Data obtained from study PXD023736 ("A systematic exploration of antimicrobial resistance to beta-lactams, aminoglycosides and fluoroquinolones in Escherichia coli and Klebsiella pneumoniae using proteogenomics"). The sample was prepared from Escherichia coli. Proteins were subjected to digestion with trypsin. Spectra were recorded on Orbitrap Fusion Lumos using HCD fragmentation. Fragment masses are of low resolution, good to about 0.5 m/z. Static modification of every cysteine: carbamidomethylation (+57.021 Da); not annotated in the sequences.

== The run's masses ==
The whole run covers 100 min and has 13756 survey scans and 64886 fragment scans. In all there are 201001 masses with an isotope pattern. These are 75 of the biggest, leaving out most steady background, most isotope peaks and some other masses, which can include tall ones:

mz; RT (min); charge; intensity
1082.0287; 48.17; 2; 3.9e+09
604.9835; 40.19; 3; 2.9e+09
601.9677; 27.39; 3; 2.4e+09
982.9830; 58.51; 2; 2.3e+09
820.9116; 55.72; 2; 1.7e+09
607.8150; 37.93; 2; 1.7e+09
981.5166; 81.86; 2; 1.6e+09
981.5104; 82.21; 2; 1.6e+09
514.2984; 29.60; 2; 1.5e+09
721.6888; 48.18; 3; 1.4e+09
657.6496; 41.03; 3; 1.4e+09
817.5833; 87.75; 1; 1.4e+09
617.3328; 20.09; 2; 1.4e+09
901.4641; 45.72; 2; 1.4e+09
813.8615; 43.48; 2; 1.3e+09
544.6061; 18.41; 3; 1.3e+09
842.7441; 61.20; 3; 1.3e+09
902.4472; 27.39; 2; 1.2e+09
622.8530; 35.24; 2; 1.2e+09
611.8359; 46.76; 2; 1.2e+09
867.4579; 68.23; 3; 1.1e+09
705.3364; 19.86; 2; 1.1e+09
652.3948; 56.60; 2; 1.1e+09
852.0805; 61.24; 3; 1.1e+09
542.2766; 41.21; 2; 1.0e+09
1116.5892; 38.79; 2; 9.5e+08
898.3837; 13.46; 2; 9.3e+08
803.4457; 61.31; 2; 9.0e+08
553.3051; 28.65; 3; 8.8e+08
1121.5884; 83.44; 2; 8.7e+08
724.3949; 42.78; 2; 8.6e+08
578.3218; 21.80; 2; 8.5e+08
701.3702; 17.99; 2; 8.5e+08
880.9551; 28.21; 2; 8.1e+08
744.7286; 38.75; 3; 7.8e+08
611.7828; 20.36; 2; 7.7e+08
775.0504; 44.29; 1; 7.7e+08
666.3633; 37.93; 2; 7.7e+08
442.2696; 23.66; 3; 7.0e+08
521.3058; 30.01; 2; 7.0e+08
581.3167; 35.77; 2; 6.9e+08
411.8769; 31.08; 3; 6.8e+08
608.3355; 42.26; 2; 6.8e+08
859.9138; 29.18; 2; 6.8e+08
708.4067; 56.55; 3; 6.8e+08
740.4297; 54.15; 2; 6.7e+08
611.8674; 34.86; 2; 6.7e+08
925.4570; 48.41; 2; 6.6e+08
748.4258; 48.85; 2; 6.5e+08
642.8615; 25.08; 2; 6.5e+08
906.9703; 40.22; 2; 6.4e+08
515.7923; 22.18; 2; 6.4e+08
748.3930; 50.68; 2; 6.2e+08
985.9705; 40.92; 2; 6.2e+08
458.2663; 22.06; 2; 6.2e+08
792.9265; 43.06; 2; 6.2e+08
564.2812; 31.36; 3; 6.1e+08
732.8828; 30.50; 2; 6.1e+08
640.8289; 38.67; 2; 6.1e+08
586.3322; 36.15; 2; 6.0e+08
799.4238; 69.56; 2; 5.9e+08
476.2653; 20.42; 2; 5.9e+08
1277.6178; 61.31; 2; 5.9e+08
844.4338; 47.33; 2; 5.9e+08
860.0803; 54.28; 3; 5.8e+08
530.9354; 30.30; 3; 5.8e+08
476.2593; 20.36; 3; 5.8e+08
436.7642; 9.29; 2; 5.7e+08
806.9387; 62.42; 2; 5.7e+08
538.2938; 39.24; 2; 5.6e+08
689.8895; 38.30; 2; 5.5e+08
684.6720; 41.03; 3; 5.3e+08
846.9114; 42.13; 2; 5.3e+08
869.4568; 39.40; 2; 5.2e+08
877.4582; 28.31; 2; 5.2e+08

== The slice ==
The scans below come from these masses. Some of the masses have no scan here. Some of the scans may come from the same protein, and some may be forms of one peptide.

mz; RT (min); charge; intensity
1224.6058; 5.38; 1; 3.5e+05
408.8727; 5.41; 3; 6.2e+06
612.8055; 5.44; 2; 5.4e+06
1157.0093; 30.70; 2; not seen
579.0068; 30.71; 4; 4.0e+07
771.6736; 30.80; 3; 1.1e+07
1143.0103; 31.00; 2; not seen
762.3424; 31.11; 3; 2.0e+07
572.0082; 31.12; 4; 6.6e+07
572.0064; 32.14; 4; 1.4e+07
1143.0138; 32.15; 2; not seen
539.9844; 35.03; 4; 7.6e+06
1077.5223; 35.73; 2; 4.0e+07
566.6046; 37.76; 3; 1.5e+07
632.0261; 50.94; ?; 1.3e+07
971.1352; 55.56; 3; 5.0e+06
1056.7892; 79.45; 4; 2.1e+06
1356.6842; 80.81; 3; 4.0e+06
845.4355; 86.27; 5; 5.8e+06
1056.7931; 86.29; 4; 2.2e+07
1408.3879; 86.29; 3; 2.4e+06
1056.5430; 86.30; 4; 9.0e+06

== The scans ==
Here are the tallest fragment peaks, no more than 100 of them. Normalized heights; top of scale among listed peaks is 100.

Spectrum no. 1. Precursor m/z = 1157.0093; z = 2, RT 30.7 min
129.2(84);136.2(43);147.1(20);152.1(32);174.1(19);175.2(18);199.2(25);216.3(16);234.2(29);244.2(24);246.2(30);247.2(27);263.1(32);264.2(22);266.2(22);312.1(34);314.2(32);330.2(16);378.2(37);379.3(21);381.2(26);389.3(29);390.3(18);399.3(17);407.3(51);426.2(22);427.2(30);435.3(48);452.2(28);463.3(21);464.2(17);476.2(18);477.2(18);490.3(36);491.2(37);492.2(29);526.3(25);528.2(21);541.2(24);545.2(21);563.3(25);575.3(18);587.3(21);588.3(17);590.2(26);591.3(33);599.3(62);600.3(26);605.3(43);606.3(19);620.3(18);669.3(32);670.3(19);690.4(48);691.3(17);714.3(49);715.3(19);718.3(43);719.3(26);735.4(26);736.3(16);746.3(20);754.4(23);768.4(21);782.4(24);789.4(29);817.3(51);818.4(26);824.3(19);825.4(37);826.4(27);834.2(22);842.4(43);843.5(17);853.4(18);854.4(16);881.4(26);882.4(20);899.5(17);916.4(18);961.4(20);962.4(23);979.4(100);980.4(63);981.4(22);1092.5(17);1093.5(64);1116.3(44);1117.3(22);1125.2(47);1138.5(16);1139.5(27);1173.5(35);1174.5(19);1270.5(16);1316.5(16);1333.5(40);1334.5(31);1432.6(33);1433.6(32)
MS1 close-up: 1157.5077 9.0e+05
Proposed peptide: KYDM(ox)DLVVCGHHQDFW(diox)SK, good, 90%
From: Universal stress protein A (uspA, P0AED2)
Identified fragments: 147.1: y(1), 234.2: y(2), 452.2: y(3), 599.3: y(4), 714.3: y(5), 842.4: y(6), 979.4: y(7), 1173.5: y(9), 587.3: y(9) 2+, 1333.5: y(10), 1432.6: y(11), 407.3: b(3), 669.3: b(5), 782.4: b(6), 881.4: b(7), 129.2: y(1)-H2O, 824.3: y(6)-H2O, 961.4: y(7)-H2O, 389.3: b(3)-H2O, 526.3: a(4), 754.4: a(6), 853.4: a(7), 962.4: y(7)-NH3 or b(8)-H2O, 1316.5: b(11)-H2O or y(10)-NH3, 136.2: Imm-Y, 600.3: y(4) iso1, 715.3: y(5) iso1, 843.5: y(6) iso1, 1174.5: y(9) iso1, 1433.6: y(11) iso1

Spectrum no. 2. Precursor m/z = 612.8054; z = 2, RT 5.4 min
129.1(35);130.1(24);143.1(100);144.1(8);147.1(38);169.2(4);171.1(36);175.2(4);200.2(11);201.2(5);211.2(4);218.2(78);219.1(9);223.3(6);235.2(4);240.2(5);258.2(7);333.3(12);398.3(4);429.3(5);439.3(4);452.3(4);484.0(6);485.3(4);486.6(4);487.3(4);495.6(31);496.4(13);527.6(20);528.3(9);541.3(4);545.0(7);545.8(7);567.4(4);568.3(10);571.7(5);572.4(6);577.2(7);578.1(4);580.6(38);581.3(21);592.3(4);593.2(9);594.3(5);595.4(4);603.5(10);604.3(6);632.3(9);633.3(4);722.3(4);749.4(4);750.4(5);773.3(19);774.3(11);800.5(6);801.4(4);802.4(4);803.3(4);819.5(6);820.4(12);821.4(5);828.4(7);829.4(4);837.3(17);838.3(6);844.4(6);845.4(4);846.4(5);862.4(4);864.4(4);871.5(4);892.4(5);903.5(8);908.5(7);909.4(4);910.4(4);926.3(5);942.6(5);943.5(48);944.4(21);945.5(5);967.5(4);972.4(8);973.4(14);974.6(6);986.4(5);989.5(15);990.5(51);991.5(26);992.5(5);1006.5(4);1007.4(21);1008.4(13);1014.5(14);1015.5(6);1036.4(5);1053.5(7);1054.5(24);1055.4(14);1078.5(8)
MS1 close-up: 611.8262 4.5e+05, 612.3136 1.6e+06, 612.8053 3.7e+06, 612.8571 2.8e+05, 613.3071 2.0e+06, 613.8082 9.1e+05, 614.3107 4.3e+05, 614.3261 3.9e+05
Proposed peptide: AVSM(ox)ARPYN(deam)AK, firm, 99%
From: Universal stress protein A (uspA, P0AED2)
Identified fragments: 147.1: y(1), 218.2: y(2), 333.3: y(3), 593.2: y(5), 749.4: y(6), 820.4: y(7), 967.5: y(8), 1054.5: y(9), 171.1: b(2), 258.2: b(3), 632.3: b(6), 892.4: b(8), 1007.4: b(9), 1078.5: b(10), 129.1: y(1)-H2O, 200.2: y(2)-H2O, 1036.4: y(9)-H2O, 568.3: y(10)-H2O 2+, 240.2: b(3)-H2O, 989.5: b(9)-H2O, 143.1: a(2), 633.3: b(6) iso1, 821.4: y(7) iso1, 1008.4: b(9) iso1, 1055.4: y(9) iso1

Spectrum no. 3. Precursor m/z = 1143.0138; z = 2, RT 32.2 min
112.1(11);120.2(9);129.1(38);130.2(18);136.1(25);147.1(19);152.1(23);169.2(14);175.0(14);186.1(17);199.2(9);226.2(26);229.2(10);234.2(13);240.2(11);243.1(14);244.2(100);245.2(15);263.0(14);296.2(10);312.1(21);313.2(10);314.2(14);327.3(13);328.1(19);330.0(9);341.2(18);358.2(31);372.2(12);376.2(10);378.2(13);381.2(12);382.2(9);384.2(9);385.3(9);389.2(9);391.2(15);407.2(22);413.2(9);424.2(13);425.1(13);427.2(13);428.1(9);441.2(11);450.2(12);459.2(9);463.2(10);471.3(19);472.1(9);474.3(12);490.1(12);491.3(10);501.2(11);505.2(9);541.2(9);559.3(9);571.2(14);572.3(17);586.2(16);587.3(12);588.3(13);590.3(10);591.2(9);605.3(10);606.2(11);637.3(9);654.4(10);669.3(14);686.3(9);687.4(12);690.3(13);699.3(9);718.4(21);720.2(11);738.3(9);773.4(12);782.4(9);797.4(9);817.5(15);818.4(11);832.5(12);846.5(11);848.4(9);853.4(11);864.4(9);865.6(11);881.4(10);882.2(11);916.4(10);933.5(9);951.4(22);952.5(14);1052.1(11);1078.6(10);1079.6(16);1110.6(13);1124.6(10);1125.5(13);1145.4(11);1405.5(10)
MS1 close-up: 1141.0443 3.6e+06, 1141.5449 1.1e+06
Proposed peptide: KYDM(ox)DLVVCGHHQDFW(kyn)SK, tentative, 40%; or something else, tentative, 60%
From: Universal stress protein A (uspA, P0AED2), if the peptide is right
Identified fragments: 147.1: y(1), 234.2: y(2), 424.2: y(3), 571.2: y(4), 686.3: y(5), 951.4: y(7), 1145.4: y(9), 407.2: b(3), 669.3: b(5), 782.4: b(6), 881.4: b(7), 129.1: y(1)-H2O, 389.2: b(3)-H2O, 864.4: b(7)-NH3, 853.4: a(7), 120.2: Imm-F, 136.1: Imm-Y

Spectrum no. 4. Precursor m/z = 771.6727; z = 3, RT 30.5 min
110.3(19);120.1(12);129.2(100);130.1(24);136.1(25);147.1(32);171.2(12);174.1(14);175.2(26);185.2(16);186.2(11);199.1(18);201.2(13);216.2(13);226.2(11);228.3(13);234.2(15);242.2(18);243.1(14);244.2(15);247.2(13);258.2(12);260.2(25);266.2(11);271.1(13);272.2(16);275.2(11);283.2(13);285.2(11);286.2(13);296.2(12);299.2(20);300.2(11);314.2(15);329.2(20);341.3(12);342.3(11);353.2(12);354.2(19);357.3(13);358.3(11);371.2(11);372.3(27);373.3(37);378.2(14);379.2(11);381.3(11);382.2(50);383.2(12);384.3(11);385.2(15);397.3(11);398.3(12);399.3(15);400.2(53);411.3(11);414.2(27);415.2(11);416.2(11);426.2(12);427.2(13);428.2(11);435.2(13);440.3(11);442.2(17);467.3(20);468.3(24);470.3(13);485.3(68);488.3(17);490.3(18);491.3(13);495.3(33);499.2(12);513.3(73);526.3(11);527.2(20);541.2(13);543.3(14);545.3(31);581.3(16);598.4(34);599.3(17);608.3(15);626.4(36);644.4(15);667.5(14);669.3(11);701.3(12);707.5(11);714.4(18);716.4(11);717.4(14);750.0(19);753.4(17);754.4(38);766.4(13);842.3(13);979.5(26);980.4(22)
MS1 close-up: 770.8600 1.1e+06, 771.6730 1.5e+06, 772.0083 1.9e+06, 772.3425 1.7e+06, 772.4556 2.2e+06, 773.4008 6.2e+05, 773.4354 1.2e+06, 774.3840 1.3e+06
Same neutral mass as scan 1, in a different charge state and at about the same time. Shared peaks include that scan's b(5), y(1), y(2), y(5), y(6) and y(7).
Proposed peptide: KYDM(ox)DLVVCGHHQDFW(diox)SK, good, 90%
From: Universal stress protein A (uspA, P0AED2)
Identified fragments: 147.1: y(1), 234.2: y(2), 714.4: y(5), 842.3: y(6), 979.5: y(7), 667.5: y(10) 2+, 669.3: b(5), 129.2: y(1)-H2O, 120.1: Imm-F, 136.1: Imm-Y

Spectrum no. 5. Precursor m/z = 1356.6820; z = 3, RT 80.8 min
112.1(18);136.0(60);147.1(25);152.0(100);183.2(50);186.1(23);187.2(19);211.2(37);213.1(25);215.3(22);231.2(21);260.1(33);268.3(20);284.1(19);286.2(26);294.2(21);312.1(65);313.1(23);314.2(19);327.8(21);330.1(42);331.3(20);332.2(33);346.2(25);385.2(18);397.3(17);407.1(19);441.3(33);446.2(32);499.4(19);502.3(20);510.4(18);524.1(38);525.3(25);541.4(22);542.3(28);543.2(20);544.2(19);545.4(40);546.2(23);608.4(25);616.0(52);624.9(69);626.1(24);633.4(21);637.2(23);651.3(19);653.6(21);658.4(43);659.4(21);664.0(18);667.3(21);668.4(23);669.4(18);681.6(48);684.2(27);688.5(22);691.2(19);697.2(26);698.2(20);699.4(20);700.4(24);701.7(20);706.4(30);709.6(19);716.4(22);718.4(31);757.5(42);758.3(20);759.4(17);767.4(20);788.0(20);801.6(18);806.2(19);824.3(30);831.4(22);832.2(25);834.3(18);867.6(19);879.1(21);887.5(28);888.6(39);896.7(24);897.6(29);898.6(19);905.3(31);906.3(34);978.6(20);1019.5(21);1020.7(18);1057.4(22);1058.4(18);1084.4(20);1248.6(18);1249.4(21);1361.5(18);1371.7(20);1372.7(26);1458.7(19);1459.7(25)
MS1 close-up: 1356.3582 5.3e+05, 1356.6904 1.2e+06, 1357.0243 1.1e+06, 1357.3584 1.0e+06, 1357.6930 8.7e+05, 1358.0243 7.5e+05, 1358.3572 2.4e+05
Proposed peptide: ISEETHHALTELSTN(deam)AGYPITETLSGSGDLGQVLVDAIK, speculative, 35%; or ISEETHHALTELSTNAGYPITETLSGSGDLGQVLVDAIK via the M+1 peak, speculative, 30%; or ISEETHHALTELSTNAGYPITETLSGSGDLGQ(deam)VLVDAIK, speculative, 15%; or something else, speculative, 20%
From: Universal stress protein A (uspA, P0AED2), if the peptide is right
Identified fragments (first sequence): 147.1: y(1), 260.1: y(2), 446.2: y(4), 545.4: y(5), 658.4: y(6), 757.5: y(7), 1371.7: y(14), 1458.7: y(15), 330.1: b(3), 697.2: b(6), 834.3: b(7), 905.3: b(8), 1248.6: b(11), 624.9: b(11) 2+, 681.6: b(12) 2+, 978.6: b(18) 2+, 312.1: b(3)-H2O, 136.0: Imm-Y, 659.4: y(6) iso1, 758.3: y(7) iso1

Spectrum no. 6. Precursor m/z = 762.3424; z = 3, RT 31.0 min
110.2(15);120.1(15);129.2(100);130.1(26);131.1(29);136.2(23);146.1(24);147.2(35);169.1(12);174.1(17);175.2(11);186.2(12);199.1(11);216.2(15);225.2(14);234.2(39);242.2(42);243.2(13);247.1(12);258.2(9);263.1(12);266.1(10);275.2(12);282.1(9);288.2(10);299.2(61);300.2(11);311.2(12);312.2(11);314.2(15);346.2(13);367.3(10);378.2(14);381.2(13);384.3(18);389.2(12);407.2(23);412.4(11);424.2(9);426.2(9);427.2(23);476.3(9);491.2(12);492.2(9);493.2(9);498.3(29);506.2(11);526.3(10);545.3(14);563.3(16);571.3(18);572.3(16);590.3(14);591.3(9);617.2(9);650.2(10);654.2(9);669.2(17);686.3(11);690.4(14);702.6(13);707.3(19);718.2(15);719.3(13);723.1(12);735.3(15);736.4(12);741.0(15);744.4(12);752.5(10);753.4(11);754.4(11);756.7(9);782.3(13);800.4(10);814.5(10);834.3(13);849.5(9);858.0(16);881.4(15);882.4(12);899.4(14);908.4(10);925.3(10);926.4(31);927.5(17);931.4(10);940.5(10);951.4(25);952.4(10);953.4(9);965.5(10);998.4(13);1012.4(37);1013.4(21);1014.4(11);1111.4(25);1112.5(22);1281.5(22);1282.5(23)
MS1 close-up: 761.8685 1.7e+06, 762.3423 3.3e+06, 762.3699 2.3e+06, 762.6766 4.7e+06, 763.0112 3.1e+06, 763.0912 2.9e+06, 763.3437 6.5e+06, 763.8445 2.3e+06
Relative to scan 4, this peptide measures about 27.99 Da lighter. Shared peaks include that scan's b(5), y(1) and y(2). Shifted by that mass: scan 4's y(5) to 686.3, y(6) to 814.5, y(7) to 951.4.
Proposed peptide: KYDM(ox)DLVVCGHHQDFW(kyn)SK, good, 90%
From: Universal stress protein A (uspA, P0AED2)
Identified fragments: 147.2: y(1), 234.2: y(2), 424.2: y(3), 571.3: y(4), 686.3: y(5), 814.5: y(6), 951.4: y(7), 752.5: y(12) 2+, 407.2: b(3), 669.2: b(5), 782.3: b(6), 881.4: b(7), 129.2: y(1)-H2O, 389.2: b(3)-H2O, 754.4: a(6), 756.7: parent-H2O 3+, 110.2: Imm-H, 120.1: Imm-F, 136.2: Imm-Y, 952.4: y(7) iso1

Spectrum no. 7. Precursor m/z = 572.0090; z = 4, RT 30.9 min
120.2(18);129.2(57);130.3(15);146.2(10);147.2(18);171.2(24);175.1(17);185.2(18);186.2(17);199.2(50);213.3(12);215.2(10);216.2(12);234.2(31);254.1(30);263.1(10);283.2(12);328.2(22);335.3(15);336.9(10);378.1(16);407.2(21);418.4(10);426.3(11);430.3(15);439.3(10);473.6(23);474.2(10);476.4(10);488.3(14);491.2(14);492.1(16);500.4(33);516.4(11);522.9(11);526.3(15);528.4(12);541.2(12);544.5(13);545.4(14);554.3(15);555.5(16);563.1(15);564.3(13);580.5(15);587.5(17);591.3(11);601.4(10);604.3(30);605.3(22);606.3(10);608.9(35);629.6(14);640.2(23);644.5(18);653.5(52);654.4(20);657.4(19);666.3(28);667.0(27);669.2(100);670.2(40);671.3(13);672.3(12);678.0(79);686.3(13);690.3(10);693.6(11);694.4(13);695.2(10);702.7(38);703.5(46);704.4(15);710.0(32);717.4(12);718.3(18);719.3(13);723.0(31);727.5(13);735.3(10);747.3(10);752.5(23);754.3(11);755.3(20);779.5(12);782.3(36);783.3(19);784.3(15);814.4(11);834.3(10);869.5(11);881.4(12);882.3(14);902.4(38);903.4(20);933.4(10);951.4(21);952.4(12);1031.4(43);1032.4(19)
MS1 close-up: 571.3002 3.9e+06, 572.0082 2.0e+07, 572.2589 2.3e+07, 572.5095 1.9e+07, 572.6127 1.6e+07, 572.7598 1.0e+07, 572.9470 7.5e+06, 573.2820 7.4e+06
Same neutral mass as scan 6, in a different charge state and at about the same time. Recurring here: that scan's b(6), b(7), y(1), y(2), y(5), y(6), y(7) and y(12) 2+.
Proposed peptide: KYDM(ox)DLVVCGHHQDFW(kyn)SK, good, 85%; or something else, speculative, 15%
From: Universal stress protein A (uspA, P0AED2)
Identified fragments: 147.2: y(1), 234.2: y(2), 686.3: y(5), 814.4: y(6), 951.4: y(7), 653.5: y(10) 2+, 702.7: y(11) 2+, 752.5: y(12) 2+, 669.2: b(5), 335.3: b(5) 2+, 782.3: b(6), 881.4: b(7), 129.2: y(1)-H2O, 554.3: b(4) or y(4)-NH3, 120.2: Imm-F, 670.2: b(5) iso1, 783.3: b(6) iso1, 952.4: y(7) iso1

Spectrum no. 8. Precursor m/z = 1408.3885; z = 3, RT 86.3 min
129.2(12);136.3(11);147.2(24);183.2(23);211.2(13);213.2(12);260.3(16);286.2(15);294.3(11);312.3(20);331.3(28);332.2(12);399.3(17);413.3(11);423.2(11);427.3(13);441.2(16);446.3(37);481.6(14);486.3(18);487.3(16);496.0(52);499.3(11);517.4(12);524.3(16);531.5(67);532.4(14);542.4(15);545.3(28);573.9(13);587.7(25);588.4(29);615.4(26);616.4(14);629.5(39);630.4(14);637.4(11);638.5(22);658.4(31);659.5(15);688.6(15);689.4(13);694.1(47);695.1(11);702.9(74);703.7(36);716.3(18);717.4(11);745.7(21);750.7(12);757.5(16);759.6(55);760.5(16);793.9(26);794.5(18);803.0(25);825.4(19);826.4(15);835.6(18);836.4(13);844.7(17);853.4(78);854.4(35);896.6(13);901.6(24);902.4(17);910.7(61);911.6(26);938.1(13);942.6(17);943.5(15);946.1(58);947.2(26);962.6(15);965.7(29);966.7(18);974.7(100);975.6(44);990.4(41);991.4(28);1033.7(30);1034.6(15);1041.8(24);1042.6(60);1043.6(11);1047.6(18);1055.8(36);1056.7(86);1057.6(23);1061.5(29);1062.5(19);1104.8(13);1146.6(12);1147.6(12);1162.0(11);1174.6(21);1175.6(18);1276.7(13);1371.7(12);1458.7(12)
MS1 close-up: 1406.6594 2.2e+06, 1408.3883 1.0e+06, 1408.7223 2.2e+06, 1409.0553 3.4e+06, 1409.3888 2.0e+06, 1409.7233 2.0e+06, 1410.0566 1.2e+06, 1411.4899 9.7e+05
Proposed peptide: RISEETHHALTELSTNAGYPITETLSGSGDLGQVLVDAIK, firm, 99%
From: Universal stress protein A (uspA, P0AED2)
Identified fragments: 147.2: y(1), 260.3: y(2), 331.3: y(3), 446.3: y(4), 545.3: y(5), 658.4: y(6), 757.5: y(7), 942.6: y(9), 1055.8: y(10), 1371.7: y(14), 1458.7: y(15), 486.3: b(4), 615.4: b(5), 716.3: b(6), 853.4: b(7), 427.3: b(7) 2+, 990.4: b(8), 496.0: b(8) 2+, 1061.5: b(9), 531.5: b(9) 2+, 1174.6: b(10), 638.5: b(11) 2+, 702.9: b(12) 2+, 759.6: b(13) 2+, 803.0: b(14) 2+, 910.7: b(16) 2+, 946.1: b(17) 2+, 974.7: b(18) 2+, 1104.8: b(20) 2+, 825.4: a(7), 1146.6: a(10), 129.2: a(1) or y(1)-H2O, 901.6: y(18) 2+ or b(16)-H2O 2+, 616.4: b(5) iso1, 659.5: y(6) iso1, 854.4: b(7) iso1, 991.4: b(8) iso1, 1062.5: b(9) iso1, 1175.6: b(10) iso1

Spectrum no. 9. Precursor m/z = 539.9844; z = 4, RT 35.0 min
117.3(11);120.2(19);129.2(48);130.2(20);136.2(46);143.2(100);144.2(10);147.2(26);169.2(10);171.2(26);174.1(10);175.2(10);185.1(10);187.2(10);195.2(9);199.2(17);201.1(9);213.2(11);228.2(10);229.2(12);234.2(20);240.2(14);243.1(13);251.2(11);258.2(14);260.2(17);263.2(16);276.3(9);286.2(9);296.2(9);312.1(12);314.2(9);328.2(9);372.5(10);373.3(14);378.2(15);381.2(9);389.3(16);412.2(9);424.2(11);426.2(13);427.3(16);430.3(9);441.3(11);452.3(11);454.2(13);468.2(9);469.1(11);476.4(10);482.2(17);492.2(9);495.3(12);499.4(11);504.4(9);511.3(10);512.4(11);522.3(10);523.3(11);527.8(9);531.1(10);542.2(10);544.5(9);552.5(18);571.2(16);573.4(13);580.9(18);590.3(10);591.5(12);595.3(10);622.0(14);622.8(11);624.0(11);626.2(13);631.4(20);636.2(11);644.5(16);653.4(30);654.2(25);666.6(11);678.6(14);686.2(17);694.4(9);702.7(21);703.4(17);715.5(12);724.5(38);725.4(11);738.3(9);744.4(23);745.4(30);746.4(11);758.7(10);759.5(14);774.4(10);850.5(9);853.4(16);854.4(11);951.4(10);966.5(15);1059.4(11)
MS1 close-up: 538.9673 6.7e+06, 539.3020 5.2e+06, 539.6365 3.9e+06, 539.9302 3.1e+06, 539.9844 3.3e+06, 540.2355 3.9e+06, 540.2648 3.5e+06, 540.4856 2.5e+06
Against scan 6, the neutral mass is about 128.10 Da lighter. The peaks in common include scan 6's y(1), y(2), y(3), y(4), y(5) and y(7).
Proposed peptide: YDM(ox)DLVVCGHHQDFW(kyn)SK, good, 90%
From: Universal stress protein A (uspA, P0AED2)
Identified fragments: 147.2: y(1), 234.2: y(2), 424.2: y(3), 571.2: y(4), 686.2: y(5), 951.4: y(7), 573.4: y(9) 2+, 653.4: y(10) 2+, 426.2: b(3), 129.2: y(1)-H2O, 251.2: a(2), 120.2: Imm-F, 136.2: Imm-Y

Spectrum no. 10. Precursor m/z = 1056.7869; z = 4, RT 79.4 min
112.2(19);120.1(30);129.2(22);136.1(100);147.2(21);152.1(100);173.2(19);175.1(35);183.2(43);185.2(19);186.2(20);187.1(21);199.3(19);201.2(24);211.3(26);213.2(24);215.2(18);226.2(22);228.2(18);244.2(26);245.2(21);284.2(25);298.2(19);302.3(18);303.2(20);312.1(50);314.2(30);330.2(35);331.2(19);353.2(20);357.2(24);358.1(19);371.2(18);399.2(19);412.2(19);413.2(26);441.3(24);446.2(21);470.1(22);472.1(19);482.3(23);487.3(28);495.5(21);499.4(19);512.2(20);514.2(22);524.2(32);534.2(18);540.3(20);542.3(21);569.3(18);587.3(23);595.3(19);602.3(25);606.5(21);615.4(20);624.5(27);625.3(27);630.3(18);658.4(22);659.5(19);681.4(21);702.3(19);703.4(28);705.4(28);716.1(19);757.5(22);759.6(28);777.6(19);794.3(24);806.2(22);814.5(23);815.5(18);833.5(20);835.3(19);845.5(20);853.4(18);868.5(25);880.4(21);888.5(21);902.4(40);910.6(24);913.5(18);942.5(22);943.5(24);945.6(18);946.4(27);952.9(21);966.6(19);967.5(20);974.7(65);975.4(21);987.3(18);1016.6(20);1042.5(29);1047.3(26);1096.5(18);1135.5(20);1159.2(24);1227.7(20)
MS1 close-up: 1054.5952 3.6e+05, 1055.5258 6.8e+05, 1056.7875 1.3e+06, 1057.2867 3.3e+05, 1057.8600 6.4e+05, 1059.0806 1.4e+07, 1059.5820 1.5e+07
Proposed peptide: RISEETHHALTELSTN(deam)AGYPITETLSGSGDLGQVLVDAIK, tentative, 40%; or RISEETHHALTELSTNAGYPITETLSGSGDLGQVLVDAIK via the M+1 peak, speculative, 30%; or RISEETHHALTELSTNAGYPITETLSGSGDLGQ(deam)VLVDAIK, speculative, 10%; or something else, speculative, 20%
From: Universal stress protein A (uspA, P0AED2), if the peptide is right
Identified fragments (first sequence): 147.2: y(1), 446.2: y(4), 658.4: y(6), 330.2: y(6) 2+, 757.5: y(7), 942.5: y(9), 1227.7: y(12), 357.2: b(3), 615.4: b(5), 759.6: b(13) 2+, 129.2: a(1) or y(1)-H2O, 136.1: Imm-Y

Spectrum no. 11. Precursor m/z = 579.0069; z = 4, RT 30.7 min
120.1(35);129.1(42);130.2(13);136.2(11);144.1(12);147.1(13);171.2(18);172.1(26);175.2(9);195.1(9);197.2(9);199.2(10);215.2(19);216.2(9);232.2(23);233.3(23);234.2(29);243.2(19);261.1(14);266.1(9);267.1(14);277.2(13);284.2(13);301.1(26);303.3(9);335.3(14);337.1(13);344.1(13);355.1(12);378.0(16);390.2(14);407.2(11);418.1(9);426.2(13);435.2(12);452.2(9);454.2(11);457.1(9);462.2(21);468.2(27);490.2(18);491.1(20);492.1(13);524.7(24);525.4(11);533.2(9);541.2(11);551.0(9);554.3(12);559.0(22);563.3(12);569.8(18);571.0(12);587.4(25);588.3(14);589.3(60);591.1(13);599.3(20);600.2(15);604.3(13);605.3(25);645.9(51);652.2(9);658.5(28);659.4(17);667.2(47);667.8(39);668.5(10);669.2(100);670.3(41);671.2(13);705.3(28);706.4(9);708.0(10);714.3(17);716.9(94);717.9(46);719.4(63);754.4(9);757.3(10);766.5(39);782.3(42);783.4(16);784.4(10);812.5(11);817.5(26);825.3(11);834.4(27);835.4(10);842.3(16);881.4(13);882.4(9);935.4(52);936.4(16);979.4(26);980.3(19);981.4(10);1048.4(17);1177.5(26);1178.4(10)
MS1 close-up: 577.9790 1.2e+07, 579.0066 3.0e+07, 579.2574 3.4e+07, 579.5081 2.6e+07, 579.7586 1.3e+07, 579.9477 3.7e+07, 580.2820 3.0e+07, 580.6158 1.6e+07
Same neutral mass as scan 4, in a different charge state and at about the same time. The peaks in common include scan 4's b(5), y(1), y(2), y(5), y(6), y(7) and y(10) 2+.
Proposed peptide: KYDM(ox)DLVVCGHHQDFW(diox)SK, good, 90%
From: Universal stress protein A (uspA, P0AED2)
Identified fragments: 147.1: y(1), 234.2: y(2), 452.2: y(3), 714.3: y(5), 842.3: y(6), 979.4: y(7), 667.2: y(10) 2+, 716.9: y(11) 2+, 766.5: y(12) 2+, 407.2: b(3), 554.3: b(4), 669.2: b(5), 335.3: b(5) 2+, 782.3: b(6), 881.4: b(7), 571.0: b(9) 2+, 129.1: y(1)-H2O, 390.2: b(3)-NH3, 652.2: b(5)-NH3, 587.4: y(9) 2+ or y(14) 3+, 599.3: y(4) or b(10) 2+, 120.1: Imm-F, 136.2: Imm-Y, 670.3: b(5) iso1, 783.4: b(6) iso1, 882.4: b(7) iso1

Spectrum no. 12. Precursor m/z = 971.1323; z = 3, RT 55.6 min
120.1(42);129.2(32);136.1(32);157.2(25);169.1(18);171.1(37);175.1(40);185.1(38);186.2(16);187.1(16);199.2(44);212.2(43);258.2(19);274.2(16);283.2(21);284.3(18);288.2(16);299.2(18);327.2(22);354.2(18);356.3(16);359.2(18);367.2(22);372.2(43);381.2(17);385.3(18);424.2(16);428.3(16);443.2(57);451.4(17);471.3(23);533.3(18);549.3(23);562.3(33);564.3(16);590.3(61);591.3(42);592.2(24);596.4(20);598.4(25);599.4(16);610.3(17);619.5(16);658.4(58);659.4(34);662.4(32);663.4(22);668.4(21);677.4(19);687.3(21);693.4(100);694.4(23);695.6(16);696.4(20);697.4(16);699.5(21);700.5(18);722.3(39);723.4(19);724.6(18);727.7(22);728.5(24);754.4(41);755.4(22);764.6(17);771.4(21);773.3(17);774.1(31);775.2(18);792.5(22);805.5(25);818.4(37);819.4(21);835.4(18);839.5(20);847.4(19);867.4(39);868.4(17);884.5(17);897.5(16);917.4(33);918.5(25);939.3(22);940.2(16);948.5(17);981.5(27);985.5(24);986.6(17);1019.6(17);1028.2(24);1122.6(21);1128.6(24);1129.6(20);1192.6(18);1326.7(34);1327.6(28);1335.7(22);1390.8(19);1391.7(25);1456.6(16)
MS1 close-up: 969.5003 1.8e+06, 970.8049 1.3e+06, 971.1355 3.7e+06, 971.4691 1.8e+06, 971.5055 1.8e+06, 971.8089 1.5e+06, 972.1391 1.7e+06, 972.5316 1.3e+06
Proposed peptide: no reliable match

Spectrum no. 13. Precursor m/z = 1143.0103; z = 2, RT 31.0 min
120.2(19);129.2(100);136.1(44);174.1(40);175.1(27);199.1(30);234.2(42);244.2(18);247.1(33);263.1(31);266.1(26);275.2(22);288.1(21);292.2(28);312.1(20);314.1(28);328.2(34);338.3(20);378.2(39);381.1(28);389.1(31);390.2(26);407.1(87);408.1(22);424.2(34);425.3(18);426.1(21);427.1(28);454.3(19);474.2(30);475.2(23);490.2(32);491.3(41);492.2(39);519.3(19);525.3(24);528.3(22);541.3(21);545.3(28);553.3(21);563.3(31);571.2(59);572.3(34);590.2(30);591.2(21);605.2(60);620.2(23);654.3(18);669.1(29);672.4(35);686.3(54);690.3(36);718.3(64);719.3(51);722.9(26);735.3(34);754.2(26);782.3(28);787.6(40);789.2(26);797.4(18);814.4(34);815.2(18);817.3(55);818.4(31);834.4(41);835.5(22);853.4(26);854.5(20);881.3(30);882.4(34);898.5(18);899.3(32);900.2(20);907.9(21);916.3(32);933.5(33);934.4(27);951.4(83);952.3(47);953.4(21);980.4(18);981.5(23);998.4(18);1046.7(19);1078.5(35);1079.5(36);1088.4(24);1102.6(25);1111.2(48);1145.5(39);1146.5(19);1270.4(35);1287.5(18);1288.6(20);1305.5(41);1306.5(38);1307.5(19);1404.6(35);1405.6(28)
Same neutral mass as scan 6, at another charge and at about the same time. Shared peaks include scan 6's b(6), b(7), y(2), y(3), y(4), y(5), y(6) and y(7).
Proposed peptide: KYDM(ox)DLVVCGHHQDFW(kyn)SK, good, 90%
From: Universal stress protein A (uspA, P0AED2)
Identified fragments: 234.2: y(2), 424.2: y(3), 571.2: y(4), 686.3: y(5), 814.4: y(6), 951.4: y(7), 1088.4: y(8), 1145.5: y(9), 1305.5: y(10), 1404.6: y(11), 292.2: b(2), 407.1: b(3), 669.1: b(5), 782.3: b(6), 881.3: b(7), 980.4: b(8), 1287.5: y(10)-H2O, 275.2: b(2)-NH3, 389.1: b(3)-H2O, 754.2: a(6), 853.4: a(7), 120.2: Imm-F, 136.1: Imm-Y, 408.1: b(3) iso1, 815.2: y(6) iso1, 952.3: y(7) iso1, 1146.5: y(9) iso1, 1306.5: y(10) iso1, 1405.6: y(11) iso1

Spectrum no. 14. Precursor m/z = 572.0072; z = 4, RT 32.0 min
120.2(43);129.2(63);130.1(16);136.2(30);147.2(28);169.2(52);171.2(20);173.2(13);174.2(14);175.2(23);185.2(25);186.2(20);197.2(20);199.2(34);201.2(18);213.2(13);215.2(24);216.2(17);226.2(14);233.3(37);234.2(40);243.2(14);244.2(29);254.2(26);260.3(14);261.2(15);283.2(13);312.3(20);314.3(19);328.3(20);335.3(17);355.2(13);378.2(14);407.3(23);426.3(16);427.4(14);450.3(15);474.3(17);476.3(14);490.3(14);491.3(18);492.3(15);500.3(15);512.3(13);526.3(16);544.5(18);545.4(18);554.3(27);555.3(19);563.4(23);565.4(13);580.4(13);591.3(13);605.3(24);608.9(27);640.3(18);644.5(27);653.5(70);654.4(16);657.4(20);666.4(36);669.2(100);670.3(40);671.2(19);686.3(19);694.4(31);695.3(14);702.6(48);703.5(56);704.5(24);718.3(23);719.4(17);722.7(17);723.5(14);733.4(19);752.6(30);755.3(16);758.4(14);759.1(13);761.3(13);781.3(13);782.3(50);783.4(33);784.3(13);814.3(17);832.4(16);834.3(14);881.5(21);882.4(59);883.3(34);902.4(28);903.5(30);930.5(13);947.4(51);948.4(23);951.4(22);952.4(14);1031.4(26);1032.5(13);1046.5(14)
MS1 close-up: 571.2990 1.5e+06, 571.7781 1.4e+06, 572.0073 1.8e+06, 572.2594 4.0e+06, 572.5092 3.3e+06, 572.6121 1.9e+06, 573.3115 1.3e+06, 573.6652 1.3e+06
The same neutral mass as scan 6, in a different charge state. Recurring here: that scan's b(6), b(7), y(1), y(2), y(5), y(6), y(7) and y(12) 2+.
Proposed peptide: KYDM(ox)DLVVCGHHQDFW(kyn)SK, good, 85%; or something else, speculative, 15%
From: Universal stress protein A (uspA, P0AED2)
Identified fragments: 147.2: y(1), 234.2: y(2), 686.3: y(5), 814.3: y(6), 951.4: y(7), 653.5: y(10) 2+, 702.6: y(11) 2+, 752.6: y(12) 2+, 669.2: b(5), 335.3: b(5) 2+, 782.3: b(6), 881.5: b(7), 129.2: y(1)-H2O, 554.3: b(4) or y(4)-NH3, 120.2: Imm-F, 136.2: Imm-Y, 670.3: b(5) iso1, 783.4: b(6) iso1, 952.4: y(7) iso1

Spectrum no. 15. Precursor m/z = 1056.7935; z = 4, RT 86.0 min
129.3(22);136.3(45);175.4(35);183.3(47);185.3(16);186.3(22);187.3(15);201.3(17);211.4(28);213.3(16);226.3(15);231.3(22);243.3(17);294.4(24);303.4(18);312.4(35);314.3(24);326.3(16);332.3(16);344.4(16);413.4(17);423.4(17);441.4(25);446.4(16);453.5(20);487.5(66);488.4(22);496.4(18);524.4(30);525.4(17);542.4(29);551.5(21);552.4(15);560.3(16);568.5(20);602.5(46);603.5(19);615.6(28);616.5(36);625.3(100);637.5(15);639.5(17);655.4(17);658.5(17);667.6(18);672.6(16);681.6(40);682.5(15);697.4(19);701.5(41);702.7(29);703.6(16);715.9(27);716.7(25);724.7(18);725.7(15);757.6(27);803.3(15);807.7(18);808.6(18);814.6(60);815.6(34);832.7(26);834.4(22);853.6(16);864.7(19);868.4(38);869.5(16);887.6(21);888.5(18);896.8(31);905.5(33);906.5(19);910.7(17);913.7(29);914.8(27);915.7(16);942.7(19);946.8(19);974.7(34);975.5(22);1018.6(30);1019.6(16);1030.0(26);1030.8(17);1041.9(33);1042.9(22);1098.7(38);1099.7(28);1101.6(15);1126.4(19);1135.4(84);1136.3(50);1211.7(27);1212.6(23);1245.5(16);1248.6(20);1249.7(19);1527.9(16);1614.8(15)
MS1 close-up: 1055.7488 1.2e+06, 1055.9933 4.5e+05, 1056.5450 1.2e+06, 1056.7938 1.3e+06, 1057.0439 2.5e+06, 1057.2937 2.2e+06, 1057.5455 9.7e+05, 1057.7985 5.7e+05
Proposed peptide: RISEETHHALTELSTNAGYPITETLSGSGDLGQVLVDAIK via the M+1 peak, speculative, 30%; or something else, fair, 70%
From: Universal stress protein A (uspA, P0AED2), if the peptide is right
Identified fragments: 446.4: y(4), 658.5: y(6), 757.6: y(7), 942.7: y(9), 910.7: b(16) 2+, 974.7: b(18) 2+, 1211.7: b(22) 2+, 853.6: b(15) 2+ or b(7), 136.3: Imm-Y

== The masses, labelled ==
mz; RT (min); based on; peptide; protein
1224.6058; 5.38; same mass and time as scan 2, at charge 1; AVSM(ox)ARPYN(deam)AK; uspA
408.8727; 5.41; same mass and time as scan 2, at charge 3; AVSM(ox)ARPYN(deam)AK; uspA
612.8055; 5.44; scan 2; AVSM(ox)ARPYN(deam)AK; uspA
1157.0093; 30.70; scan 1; KYDM(ox)DLVVCGHHQDFW(diox)SK; uspA
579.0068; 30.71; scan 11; KYDM(ox)DLVVCGHHQDFW(diox)SK; uspA
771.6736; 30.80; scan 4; KYDM(ox)DLVVCGHHQDFW(diox)SK; uspA
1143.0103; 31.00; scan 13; KYDM(ox)DLVVCGHHQDFW(kyn)SK; uspA
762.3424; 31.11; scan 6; KYDM(ox)DLVVCGHHQDFW(kyn)SK; uspA
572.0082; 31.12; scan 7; KYDM(ox)DLVVCGHHQDFW(kyn)SK; uspA
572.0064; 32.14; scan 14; KYDM(ox)DLVVCGHHQDFW(kyn)SK; uspA
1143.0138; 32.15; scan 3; KYDM(ox)DLVVCGHHQDFW(kyn)SK (only a guess); uspA, if the peptide is right
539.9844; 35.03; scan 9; YDM(ox)DLVVCGHHQDFW(kyn)SK; uspA
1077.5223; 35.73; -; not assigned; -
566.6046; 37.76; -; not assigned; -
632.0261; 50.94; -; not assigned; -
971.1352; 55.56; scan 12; not assigned; -
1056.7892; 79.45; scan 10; RISEETHHALTELSTN(deam)AGYPITETLSGSGDLGQVLVDAIK (only a guess); uspA, if the peptide is right
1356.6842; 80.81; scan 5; ISEETHHALTELSTN(deam)AGYPITETLSGSGDLGQVLVDAIK (only a guess); uspA, if the peptide is right
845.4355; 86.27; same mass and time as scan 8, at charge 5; RISEETHHALTELSTNAGYPITETLSGSGDLGQVLVDAIK; uspA
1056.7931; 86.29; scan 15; RISEETHHALTELSTNAGYPITETLSGSGDLGQVLVDAIK via the M+1 peak (only a guess); uspA, if the peptide is right
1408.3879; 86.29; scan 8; RISEETHHALTELSTNAGYPITETLSGSGDLGQVLVDAIK; uspA
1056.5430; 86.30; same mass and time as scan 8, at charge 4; RISEETHHALTELSTNAGYPITETLSGSGDLGQVLVDAIK; uspA

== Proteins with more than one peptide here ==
- Scans 1, 2, 4, 6, 7, 8, 9, 11, 13 and 14: 4 peptides of Universal stress protein A (uspA, P0AED2). These scans cover residues 23-33 and 61-118 of its 144 residues. Scans 3, 5, 10 and 15 may belong here too.